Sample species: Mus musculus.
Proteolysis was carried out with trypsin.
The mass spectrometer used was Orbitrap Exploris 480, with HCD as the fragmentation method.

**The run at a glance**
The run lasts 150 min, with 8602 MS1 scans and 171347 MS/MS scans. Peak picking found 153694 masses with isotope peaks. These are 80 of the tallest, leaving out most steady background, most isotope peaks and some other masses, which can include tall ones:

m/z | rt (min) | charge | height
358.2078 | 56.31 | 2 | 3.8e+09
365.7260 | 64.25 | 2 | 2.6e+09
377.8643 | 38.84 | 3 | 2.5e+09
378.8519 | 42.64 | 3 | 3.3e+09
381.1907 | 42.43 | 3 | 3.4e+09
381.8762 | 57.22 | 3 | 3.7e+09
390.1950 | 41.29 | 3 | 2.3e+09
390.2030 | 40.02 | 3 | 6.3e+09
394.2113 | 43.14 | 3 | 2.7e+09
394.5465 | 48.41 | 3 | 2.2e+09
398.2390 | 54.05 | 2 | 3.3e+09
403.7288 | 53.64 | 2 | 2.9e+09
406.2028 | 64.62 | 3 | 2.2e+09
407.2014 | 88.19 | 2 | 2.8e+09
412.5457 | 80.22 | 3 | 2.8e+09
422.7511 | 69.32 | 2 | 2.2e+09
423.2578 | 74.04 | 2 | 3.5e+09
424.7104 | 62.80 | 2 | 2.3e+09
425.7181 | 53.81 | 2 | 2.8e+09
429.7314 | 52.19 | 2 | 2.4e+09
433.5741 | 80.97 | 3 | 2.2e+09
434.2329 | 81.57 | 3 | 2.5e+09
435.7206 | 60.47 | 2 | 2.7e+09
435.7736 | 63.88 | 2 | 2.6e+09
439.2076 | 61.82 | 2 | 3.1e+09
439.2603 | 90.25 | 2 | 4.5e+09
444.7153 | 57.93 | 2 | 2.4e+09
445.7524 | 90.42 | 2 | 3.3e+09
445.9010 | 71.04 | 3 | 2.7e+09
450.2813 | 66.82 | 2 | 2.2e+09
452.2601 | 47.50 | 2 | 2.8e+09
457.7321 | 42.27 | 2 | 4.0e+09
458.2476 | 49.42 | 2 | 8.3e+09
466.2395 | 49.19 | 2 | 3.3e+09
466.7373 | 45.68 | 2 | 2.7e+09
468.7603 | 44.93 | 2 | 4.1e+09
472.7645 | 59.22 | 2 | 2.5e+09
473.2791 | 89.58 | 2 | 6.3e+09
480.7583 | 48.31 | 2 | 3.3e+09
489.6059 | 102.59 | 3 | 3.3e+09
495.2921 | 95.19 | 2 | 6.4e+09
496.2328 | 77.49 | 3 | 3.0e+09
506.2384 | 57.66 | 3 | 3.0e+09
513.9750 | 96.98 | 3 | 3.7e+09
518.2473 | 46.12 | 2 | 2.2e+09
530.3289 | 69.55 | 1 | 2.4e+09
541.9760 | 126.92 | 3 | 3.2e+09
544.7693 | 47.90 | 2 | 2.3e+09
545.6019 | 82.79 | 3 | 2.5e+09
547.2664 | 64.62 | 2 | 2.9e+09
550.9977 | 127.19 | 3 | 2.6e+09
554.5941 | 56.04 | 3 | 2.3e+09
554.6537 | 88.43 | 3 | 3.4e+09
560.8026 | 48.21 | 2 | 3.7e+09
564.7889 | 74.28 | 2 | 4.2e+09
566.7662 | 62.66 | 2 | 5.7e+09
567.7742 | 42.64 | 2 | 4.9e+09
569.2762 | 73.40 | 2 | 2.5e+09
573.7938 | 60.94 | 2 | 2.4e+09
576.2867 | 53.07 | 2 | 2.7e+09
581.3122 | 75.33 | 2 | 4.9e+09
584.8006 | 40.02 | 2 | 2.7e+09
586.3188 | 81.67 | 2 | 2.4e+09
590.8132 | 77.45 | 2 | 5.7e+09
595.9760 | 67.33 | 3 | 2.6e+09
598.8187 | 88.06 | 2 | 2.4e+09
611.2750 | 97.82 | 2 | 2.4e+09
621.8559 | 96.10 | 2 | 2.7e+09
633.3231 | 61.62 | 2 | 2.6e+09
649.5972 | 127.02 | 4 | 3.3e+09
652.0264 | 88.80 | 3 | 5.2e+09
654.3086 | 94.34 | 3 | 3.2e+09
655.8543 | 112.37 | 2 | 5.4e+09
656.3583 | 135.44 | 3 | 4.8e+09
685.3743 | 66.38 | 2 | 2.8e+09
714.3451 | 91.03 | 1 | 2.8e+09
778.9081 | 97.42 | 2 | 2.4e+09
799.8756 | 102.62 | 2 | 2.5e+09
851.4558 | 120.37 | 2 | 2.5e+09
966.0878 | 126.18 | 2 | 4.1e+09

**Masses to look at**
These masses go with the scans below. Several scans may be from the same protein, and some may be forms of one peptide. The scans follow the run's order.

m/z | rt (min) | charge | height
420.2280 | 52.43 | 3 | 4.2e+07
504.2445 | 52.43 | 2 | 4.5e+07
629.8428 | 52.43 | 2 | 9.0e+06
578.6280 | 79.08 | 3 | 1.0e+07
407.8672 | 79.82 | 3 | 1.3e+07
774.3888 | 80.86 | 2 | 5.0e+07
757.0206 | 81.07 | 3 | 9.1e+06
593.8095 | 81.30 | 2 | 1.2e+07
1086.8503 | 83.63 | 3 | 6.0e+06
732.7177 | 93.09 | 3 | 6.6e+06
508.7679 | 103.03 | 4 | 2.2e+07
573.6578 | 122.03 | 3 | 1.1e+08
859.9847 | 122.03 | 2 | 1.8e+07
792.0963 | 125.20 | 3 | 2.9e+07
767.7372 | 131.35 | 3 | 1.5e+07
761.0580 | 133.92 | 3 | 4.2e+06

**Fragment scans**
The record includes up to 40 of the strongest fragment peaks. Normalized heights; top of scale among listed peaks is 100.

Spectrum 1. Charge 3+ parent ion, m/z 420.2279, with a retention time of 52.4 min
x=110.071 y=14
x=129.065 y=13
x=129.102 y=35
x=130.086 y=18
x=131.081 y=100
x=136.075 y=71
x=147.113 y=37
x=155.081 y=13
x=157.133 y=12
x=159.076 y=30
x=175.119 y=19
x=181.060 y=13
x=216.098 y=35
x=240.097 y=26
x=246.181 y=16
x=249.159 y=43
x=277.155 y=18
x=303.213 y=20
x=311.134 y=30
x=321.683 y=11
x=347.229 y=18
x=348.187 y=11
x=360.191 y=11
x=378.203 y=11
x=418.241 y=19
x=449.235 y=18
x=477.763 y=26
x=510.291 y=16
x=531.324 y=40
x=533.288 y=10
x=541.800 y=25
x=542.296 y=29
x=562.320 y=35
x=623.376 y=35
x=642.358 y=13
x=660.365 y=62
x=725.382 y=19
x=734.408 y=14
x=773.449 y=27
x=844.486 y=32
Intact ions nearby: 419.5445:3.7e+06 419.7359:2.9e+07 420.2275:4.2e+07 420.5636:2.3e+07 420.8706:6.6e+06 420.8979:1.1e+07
Peak assignments:
y1: 147.11
y2: 303.21
y3: 418.24
y4: 531.32
y5: 660.37
y6: 773.45
y7: 844.49
b2: 159.08
y1-H2O: 129.10
y1-NH3: 130.09
y5-H2O: 642.36
y5-H2O++: 321.68
y9-H2O++: 541.80
y9-NH3++: 542.30
a2: 131.08
Top candidate: SAQQALELDRK (prob. 99%)
Source protein: Spliceosome associated factor 3, U4/U6 recycling protein (Sart3, Q9JLI8)

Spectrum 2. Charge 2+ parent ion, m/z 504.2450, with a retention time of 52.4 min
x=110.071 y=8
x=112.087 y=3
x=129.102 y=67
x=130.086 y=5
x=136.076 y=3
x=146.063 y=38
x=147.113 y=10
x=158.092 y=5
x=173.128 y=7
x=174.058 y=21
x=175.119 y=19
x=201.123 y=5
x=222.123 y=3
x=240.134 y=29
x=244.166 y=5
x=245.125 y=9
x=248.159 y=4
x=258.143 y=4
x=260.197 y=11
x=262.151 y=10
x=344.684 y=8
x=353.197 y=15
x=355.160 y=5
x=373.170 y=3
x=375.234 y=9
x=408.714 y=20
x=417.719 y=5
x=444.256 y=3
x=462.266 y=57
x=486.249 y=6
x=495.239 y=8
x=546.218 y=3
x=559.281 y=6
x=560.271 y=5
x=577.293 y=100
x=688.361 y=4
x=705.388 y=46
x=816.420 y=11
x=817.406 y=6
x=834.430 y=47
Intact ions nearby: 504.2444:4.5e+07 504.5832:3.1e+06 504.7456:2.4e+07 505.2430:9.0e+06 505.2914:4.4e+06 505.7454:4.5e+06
Peak assignments:
y1: 175.12
y2: 262.15
y3: 375.23
y4: 462.27
y5: 577.29
y6: 705.39
y6++: 353.20
y7: 834.43
y7++: 417.72
b1: 174.06
b4: 546.22
y1-NH3: 158.09
y2-NH3: 245.13
y4-H2O: 444.26
y5-H2O: 559.28
y5-NH3: 560.27
y6-NH3: 688.36
y6-NH3++: 344.68
y7-H2O: 816.42
y7-NH3: 817.41
y7-H2O++: 408.71
a1: 146.06
precursor-H2O++: 495.24
int SL-CO: 173.13
int SL: 201.12
int EK-H2O: 240.13
int EK: 258.14
int EKD-H2O: 355.16
int EKD: 373.17
imm(R-NH3): 112.09
Top candidate: (+42.01)-MEKDSLSR (prob. 99%)
Source protein: Cyclin-dependent kinase 6 (Cdk6, Q64261)

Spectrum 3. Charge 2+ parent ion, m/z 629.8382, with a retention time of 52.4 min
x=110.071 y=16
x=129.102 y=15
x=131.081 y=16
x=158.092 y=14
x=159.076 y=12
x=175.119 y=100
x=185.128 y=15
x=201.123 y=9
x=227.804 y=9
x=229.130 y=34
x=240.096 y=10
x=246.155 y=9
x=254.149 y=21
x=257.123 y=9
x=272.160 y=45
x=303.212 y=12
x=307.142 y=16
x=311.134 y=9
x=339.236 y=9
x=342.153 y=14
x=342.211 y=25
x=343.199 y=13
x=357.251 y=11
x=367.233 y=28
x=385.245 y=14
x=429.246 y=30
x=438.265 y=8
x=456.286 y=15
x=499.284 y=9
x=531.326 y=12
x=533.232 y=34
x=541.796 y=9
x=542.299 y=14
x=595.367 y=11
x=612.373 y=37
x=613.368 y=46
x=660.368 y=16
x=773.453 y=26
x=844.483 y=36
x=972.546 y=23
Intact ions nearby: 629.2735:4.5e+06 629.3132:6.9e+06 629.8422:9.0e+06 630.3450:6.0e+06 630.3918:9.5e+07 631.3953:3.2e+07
Same neutral mass as scan 1, in a different charge state and at about the same time. Recurring here: scan 1's b2, y2, y4, y5, y6 and y7.
Peak assignments:
y2: 303.21
y4: 531.33
y5: 660.37
y6: 773.45
y7: 844.48
y8: 972.55
b2: 159.08
y1-H2O: 129.10
y9-H2O++: 541.80
y9-NH3++: 542.30
a2: 131.08
Top candidate: SAQQALELDRK (prob. 99%)
Source protein: Spliceosome associated factor 3, U4/U6 recycling protein (Sart3, Q9JLI8)

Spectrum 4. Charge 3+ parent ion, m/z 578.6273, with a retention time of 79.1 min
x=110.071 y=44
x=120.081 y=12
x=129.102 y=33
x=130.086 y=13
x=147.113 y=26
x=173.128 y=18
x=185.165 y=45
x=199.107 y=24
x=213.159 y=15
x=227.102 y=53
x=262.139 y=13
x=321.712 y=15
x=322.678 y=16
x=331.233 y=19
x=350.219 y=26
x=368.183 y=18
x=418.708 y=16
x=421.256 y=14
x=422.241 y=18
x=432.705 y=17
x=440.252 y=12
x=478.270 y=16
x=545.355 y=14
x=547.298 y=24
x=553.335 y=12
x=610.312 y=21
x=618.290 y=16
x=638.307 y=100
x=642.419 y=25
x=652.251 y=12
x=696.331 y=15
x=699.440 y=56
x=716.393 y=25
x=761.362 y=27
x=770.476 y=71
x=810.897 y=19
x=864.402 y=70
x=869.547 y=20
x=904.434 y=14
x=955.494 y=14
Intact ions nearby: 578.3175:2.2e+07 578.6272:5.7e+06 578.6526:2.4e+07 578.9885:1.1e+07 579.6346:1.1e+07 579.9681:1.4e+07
Peak assignments:
y1: 147.11
y2: 262.14
y5: 618.29
y13++: 761.36
y14++: 810.90
b2: 213.16
y1-H2O: 129.10
y1-NH3: 130.09
a2: 185.17
imm(F): 120.08
Top candidate: IVEGRPMFVSPC(+57.02)VDK (prob. 90%)
Source protein: Spliceosome associated factor 3, U4/U6 recycling protein (Sart3, Q9JLI8)
Apparently also in the isolation window: IVHAGC(+57.02)PEVAGPTLLAK [z=3] - y3 331.23, b3 350.22, b4 421.26, b6 638.31, y6 642.42, y7 699.44, y8 770.48, b8 864.40, y9 869.55

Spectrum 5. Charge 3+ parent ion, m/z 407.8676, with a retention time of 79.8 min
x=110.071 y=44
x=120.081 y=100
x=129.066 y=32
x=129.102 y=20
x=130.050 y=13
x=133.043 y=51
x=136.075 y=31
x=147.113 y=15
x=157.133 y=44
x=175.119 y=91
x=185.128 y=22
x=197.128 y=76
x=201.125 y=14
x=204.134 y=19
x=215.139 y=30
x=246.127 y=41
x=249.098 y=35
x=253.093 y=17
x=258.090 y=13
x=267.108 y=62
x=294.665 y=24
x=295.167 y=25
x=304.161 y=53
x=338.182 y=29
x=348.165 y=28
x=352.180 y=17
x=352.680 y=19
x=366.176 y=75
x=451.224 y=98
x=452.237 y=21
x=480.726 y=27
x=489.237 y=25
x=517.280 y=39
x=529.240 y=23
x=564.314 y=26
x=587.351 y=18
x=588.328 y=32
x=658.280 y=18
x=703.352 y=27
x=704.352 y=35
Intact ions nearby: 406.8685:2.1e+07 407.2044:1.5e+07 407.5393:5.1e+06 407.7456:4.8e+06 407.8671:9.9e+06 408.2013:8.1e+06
Peak assignments:
y1: 175.12
y2: 304.16
y4: 564.31
b2: 267.11
b3: 366.18
b4: 529.24
b5: 658.28
b2-H2O: 249.10
b3-H2O: 348.17
a3: 338.18
imm(H): 110.07
imm(F): 120.08
imm(Y): 136.08
Top candidate: EHVYELFER (prob. 99%)
Source protein: Spliceosome associated factor 3, U4/U6 recycling protein (Sart3, Q9JLI8)

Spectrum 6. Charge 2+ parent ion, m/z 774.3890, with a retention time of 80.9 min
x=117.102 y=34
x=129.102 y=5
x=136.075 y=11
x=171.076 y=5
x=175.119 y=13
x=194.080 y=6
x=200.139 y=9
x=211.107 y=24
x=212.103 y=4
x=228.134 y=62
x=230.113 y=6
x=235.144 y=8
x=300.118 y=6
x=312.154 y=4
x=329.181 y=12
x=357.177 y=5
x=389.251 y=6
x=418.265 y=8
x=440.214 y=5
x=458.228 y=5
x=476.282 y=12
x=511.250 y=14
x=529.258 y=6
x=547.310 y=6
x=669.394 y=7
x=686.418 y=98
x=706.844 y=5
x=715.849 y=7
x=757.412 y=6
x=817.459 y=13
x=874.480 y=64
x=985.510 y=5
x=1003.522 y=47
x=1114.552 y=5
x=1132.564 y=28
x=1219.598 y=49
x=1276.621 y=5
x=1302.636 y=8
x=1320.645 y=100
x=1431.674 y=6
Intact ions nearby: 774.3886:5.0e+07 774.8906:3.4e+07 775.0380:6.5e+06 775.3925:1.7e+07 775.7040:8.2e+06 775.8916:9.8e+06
Peak assignments:
y1: 175.12
y3: 389.25
y4: 476.28
y6: 686.42
y7: 817.46
y8: 874.48
y9: 1003.52
y10: 1132.56
y11: 1219.60
y12: 1320.65
b2: 228.13
b3: 329.18
y6-NH3: 669.39
y9-H2O: 985.51
y10-H2O: 1114.55
y12-H2O: 1302.64
y13-NH3: 1431.67
y13-H2O++: 715.85
b2-NH3: 211.11
b3-NH3: 312.15
a2: 200.14
int QT-H2O: 212.10
int QT: 230.11
Top candidate: VQTSEEGMPLSTIR (prob. 99%)
Source protein: Cyclin-dependent kinase 6 (Cdk6, Q64261)

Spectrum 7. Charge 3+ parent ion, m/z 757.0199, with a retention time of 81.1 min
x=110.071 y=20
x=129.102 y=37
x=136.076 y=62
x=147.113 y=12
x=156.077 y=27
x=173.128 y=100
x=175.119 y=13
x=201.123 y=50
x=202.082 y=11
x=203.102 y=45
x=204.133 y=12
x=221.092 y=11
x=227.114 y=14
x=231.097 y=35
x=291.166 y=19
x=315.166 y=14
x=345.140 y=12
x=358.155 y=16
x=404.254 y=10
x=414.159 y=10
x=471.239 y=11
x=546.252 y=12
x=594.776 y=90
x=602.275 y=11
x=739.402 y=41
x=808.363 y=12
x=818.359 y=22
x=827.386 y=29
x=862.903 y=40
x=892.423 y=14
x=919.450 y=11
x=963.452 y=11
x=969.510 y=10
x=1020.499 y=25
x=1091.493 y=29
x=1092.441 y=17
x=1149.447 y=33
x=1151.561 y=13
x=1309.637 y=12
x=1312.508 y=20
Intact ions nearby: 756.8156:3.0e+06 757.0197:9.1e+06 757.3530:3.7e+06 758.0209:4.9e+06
Peak assignments:
y1: 147.11
y2: 204.13
y3: 291.17
y4: 404.25
y8: 892.42
y10: 1151.56
y12: 1309.64
y16++: 827.39
y17++: 862.90
y18++: 919.45
b2: 231.10
b3: 345.14
b16++: 818.36
y1-H2O: 129.10
b4-H2O: 414.16
a2: 203.10
int NSL: 315.17
Top candidate: TENSLASGEASAMKEETELSGK (prob. 99%)
Source protein: Spliceosome associated factor 3, U4/U6 recycling protein (Sart3, Q9JLI8)

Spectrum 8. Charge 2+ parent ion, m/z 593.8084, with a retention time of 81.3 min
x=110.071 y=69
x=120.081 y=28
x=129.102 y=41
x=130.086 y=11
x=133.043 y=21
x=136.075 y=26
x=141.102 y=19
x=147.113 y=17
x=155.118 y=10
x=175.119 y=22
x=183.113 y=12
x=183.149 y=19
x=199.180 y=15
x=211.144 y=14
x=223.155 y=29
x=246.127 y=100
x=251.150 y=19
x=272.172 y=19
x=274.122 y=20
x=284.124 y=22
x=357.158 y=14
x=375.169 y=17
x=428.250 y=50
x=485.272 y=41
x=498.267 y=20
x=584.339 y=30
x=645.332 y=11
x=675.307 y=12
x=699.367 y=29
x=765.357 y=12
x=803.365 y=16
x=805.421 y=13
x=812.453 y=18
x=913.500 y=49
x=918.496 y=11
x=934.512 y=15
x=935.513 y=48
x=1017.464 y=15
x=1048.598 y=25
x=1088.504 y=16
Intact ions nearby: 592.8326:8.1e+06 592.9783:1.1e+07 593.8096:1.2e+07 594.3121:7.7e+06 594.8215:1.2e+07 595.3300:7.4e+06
Peak assignments:
y1: 147.11
y4: 428.25
y5: 485.27
y6: 584.34
y7: 699.37
y8: 812.45
y9: 913.50
b2: 274.12
b3: 375.17
y1-H2O: 129.10
y1-NH3: 130.09
b3-H2O: 357.16
a1: 133.04
a2: 246.13
Top candidate: C(+57.02)LTIDVGPPSK (prob. 99%)
Source protein: Spliceosome associated factor 3, U4/U6 recycling protein (Sart3, Q9JLI8)

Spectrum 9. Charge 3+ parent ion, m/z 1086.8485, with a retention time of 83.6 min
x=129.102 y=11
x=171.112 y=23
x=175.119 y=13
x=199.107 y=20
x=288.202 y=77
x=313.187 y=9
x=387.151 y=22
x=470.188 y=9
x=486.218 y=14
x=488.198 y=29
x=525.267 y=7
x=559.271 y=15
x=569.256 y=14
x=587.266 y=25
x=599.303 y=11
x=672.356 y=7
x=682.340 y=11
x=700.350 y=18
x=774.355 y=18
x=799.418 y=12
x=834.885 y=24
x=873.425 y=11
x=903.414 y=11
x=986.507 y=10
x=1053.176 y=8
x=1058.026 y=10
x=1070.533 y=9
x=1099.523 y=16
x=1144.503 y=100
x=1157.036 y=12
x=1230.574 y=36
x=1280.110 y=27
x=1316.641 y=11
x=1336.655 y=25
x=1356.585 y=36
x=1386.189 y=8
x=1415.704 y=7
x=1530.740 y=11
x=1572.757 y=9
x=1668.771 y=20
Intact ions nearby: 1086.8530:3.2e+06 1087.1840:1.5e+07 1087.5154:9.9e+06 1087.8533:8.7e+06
Peak assignments:
y1: 175.12
y2: 288.20
y6: 774.36
y10: 1144.50
y12: 1356.59
y15: 1668.77
y15++: 834.89
y19++: 1099.52
y20++: 1157.04
y21++: 1230.57
y22++: 1280.11
y23++: 1336.66
y24++: 1386.19
y27++: 1530.74
b2: 199.11
b5: 488.20
b6: 587.27
b7: 700.35
b8: 799.42
b19++: 1058.03
b5-H2O: 470.19
b6-H2O: 569.26
b7-H2O: 682.34
b14-H2O: 1572.76
a2: 171.11
a6: 559.27
a7: 672.36
int PSK: 313.19
int PSSD: 387.15
int PSSDV: 486.22
int PSKPD: 525.27
int PSSDVL: 599.30
Top candidate: TPSSDVLVFDYTKHPSKPDPSGEC(+57.02)NPDLR (prob. 99%)
Source protein: Histone-binding protein RBBP4 (Rbbp4, Q60972)

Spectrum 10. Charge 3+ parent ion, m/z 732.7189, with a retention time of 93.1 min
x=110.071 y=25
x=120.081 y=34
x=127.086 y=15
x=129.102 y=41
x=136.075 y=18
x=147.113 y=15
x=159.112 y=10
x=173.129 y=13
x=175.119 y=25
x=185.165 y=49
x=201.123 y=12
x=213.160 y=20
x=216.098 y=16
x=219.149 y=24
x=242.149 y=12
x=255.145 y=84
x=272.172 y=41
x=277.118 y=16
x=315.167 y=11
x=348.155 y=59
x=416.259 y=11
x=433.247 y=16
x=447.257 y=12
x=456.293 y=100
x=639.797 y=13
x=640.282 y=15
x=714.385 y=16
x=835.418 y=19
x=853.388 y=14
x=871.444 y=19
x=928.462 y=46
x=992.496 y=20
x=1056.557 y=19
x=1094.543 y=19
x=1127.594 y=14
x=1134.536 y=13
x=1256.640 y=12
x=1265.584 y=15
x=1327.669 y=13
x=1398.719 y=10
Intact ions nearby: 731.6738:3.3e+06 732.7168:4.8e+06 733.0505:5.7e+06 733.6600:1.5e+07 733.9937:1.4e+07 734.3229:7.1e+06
Peak assignments:
y1: 175.12
y3: 416.26
y7: 871.44
y8: 928.46
y9: 1056.56
y10: 1127.59
y11: 1256.64
y12: 1327.67
y13: 1398.72
y16++: 835.42
y20++: 992.50
b2: 213.16
a2: 185.17
int SGA: 216.10
int AVA: 242.15
int SGAV: 315.17
Top candidate: VLSGAVAAEAAEAKGPGWDLQR (prob. 99%)
Source protein: Spliceosome associated factor 3, U4/U6 recycling protein (Sart3, Q9JLI8)

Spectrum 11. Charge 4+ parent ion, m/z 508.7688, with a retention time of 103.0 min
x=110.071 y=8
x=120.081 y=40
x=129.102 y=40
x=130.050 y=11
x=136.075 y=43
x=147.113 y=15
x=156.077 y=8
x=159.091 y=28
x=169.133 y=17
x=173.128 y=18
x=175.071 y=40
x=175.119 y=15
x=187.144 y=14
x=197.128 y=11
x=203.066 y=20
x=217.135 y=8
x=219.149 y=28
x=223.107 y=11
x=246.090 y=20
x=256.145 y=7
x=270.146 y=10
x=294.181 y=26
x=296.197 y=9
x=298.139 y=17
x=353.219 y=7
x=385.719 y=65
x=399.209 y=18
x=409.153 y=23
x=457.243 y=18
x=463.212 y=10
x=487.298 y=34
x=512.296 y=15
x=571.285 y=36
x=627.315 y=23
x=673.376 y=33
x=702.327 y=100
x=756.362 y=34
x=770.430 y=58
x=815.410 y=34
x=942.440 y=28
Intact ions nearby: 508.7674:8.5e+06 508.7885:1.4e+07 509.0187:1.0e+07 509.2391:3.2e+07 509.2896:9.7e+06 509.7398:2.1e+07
Peak assignments: -
Top candidate: unassigned

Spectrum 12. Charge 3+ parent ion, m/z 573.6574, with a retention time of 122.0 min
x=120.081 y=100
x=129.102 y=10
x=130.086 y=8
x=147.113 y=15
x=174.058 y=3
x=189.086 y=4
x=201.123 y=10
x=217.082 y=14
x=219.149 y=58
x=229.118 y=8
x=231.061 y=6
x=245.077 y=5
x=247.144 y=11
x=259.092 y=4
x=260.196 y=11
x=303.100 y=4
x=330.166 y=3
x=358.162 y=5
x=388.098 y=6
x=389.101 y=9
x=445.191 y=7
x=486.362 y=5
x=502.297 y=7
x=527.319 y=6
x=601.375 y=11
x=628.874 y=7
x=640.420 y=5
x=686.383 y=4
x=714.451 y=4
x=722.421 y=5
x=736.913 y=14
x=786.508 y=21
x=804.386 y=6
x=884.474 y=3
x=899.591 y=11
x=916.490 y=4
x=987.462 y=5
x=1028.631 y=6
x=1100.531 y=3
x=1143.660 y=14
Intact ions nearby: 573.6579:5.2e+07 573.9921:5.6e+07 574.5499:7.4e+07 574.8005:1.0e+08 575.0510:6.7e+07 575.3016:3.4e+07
Peak assignments:
y1: 147.11
y2: 260.20
y4: 486.36
y7: 786.51
y8: 899.59
y9: 1028.63
y10: 1143.66
y11++: 628.87
y12++: 686.38
y13++: 736.91
b2: 247.14
y1-H2O: 129.10
y1-NH3: 130.09
a2: 219.15
int TD-CO: 189.09
int VT: 201.12
int TD: 217.08
int DI: 229.12
int DE: 245.08
int TDI: 330.17
int IDE: 358.16
int TDID: 445.19
imm(F): 120.08
Top candidate: FVTDIDELGKDLLLK (prob. 99%)
Source protein: Cyclin-dependent kinase 6 (Cdk6, Q64261)

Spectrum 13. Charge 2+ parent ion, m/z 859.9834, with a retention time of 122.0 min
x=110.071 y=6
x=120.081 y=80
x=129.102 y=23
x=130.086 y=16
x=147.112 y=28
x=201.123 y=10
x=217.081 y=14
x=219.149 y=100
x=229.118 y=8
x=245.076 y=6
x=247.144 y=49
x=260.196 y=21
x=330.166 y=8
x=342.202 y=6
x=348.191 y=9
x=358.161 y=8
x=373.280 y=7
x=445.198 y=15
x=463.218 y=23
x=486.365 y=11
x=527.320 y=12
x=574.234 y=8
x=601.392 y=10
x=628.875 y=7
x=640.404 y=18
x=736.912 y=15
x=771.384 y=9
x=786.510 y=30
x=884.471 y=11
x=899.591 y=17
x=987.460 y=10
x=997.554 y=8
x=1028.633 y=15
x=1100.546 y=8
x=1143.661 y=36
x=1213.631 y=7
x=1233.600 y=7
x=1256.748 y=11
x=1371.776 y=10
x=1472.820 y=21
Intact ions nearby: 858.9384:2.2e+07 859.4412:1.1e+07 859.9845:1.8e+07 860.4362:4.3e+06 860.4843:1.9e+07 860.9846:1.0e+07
The same neutral mass as scan 12, in a different charge state and at about the same time. Recurring here: that scan's y2, y4, y7, y8, y9, y10, y11++ and y13++.
Peak assignments:
y1: 147.11
y2: 260.20
y3: 373.28
y4: 486.37
y5: 601.39
y7: 786.51
y8: 899.59
y9: 1028.63
y10: 1143.66
y11: 1256.75
y11++: 628.88
y12: 1371.78
y13: 1472.82
y13++: 736.91
b2: 247.14
b3: 348.19
b4: 463.22
b11: 1233.60
y1-H2O: 129.10
y1-NH3: 130.09
a2: 219.15
int VT: 201.12
int TD: 217.08
int DI: 229.12
int DE: 245.08
int TDI: 330.17
int DLL: 342.20
int IDE: 358.16
imm(F): 120.08
Top candidate: FVTDIDELGKDLLLK (prob. 99%)
Source protein: Cyclin-dependent kinase 6 (Cdk6, Q64261)

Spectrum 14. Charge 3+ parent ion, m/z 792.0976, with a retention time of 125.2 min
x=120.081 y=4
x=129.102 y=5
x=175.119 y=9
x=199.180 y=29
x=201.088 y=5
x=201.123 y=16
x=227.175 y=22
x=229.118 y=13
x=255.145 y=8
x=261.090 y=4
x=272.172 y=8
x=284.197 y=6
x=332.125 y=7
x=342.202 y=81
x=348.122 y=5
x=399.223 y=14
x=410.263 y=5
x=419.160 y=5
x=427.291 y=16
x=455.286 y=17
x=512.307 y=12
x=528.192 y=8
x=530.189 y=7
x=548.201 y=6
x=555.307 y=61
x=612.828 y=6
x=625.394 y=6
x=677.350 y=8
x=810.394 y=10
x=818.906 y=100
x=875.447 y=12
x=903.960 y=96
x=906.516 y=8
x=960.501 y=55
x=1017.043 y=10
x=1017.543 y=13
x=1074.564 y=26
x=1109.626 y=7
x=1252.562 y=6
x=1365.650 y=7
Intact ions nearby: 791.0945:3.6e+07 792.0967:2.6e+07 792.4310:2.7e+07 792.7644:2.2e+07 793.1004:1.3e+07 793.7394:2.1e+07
Peak assignments:
y1: 175.12
y2: 272.17
y9: 1109.63
y10++: 612.83
y11++: 677.35
y14++: 818.91
y15++: 875.45
y16++: 903.96
y17++: 960.50
y18++: 1017.04
y19++: 1074.56
b2: 227.18
b3: 342.20
b4: 455.29
b6: 625.39
y2-NH3: 255.15
y8-NH3: 906.52
y14-NH3++: 810.39
a2: 199.18
a4: 427.29
int LD-CO: 201.12
int LD: 229.12
int IIG: 284.20
int DIIG: 399.22
int PGEED: 528.19
y18++ M+1: 1017.54
Top candidate: ILDIIGLPGEEDWPRDVALPR (prob. 99%)
Source protein: Cyclin-dependent kinase 6 (Cdk6, Q64261)

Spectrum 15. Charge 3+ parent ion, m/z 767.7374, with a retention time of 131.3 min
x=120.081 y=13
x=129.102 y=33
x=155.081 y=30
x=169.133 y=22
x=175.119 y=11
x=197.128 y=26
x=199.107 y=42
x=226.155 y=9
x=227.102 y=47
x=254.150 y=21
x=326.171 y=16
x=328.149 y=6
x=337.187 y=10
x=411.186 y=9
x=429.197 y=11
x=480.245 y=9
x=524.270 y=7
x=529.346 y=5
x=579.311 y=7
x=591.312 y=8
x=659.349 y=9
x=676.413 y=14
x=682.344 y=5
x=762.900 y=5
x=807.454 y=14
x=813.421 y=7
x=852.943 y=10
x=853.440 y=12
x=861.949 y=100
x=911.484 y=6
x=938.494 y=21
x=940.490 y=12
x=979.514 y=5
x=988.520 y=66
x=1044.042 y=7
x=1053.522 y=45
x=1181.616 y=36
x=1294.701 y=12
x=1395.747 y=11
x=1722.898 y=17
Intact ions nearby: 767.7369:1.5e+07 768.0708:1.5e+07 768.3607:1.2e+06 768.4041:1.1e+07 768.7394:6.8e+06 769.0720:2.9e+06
Peak assignments:
y1: 175.12
y4: 529.35
y5: 676.41
y6: 807.45
y7: 938.49
y8: 1053.52
y9: 1181.62
y9++: 591.31
y10: 1294.70
y11: 1395.75
y12++: 762.90
y13++: 813.42
y14: 1722.90
y14++: 861.95
y15++: 911.48
y17++: 988.52
y17+++: 659.35
b2: 197.13
b3: 326.17
b5: 480.25
b6: 579.31
y14-H2O++: 852.94
y14-NH3++: 853.44
y17-H2O++: 979.51
y18-H2O++: 1044.04
a2: 169.13
int PG: 155.08
int PT: 199.11
int PE: 227.10
int PGV: 254.15
int PTE: 328.15
int PTET: 429.20
imm(F): 120.08
Top candidate: VPEPGVPTETIKDMMFQLLR (prob. 99%)
Source protein: Cyclin-dependent kinase 6 (Cdk6, Q64261)

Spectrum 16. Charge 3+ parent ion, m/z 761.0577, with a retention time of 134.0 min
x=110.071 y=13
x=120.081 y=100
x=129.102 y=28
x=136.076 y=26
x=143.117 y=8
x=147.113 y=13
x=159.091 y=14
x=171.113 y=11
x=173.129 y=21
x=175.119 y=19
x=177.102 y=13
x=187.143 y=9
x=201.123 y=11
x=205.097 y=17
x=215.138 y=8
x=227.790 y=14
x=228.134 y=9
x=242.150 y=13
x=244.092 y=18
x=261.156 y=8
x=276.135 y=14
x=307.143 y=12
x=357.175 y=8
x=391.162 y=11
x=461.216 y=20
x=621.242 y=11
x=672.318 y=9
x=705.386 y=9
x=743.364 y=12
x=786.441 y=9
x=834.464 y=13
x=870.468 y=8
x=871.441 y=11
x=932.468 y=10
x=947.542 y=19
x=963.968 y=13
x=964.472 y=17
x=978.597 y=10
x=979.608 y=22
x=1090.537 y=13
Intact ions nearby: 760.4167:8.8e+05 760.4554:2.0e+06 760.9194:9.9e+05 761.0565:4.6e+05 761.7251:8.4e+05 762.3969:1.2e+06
Peak assignments:
y1: 175.12
y16++: 963.97
b2: 171.11
b3: 242.15
a2: 143.12
imm(F): 120.08
imm(Y): 136.08
imm(W): 159.09
y16++ M+1: 964.47
Top candidate: GLAIWEAYREFESAIVEAAR (prob. 60%)
Source protein: Spliceosome associated factor 3, U4/U6 recycling protein (Sart3, Q9JLI8), if the peptide is right

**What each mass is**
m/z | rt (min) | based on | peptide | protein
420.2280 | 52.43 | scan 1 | SAQQALELDRK | Sart3
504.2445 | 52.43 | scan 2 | (+42.01)-MEKDSLSR | Cdk6
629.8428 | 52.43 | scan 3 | SAQQALELDRK | Sart3
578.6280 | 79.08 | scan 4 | IVEGRPMFVSPC(+57.02)VDK | Sart3
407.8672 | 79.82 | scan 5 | EHVYELFER | Sart3
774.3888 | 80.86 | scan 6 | VQTSEEGMPLSTIR | Cdk6
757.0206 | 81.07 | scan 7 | TENSLASGEASAMKEETELSGK | Sart3
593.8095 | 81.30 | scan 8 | C(+57.02)LTIDVGPPSK | Sart3
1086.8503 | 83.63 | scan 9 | TPSSDVLVFDYTKHPSKPDPSGEC(+57.02)NPDLR | Rbbp4
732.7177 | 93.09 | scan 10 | VLSGAVAAEAAEAKGPGWDLQR | Sart3
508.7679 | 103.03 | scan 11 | no label | -
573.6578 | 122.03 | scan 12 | FVTDIDELGKDLLLK | Cdk6
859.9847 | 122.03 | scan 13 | FVTDIDELGKDLLLK | Cdk6
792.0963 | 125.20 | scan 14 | ILDIIGLPGEEDWPRDVALPR | Cdk6
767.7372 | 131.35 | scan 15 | VPEPGVPTETIKDMMFQLLR | Cdk6
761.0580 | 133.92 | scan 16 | GLAIWEAYREFESAIVEAAR (uncertain) | Sart3, if the peptide is right

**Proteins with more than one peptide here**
- Scans 1, 3, 4, 5, 7, 8 and 10: 6 peptides of Spliceosome associated factor 3, U4/U6 recycling protein (Sart3, Q9JLI8). These scans cover residues 38-59, 168-176, 648-680 and 758-783 of its 962 residues. Scan 16 may belong here too.
- Scans 2, 6, 12, 13, 14 and 15: 5 peptides of Cyclin-dependent kinase 6 (Cdk6, Q64261). These scans cover residues 1-8, 47-60, 112-131, 231-251 and 265-279 of its 326 residues.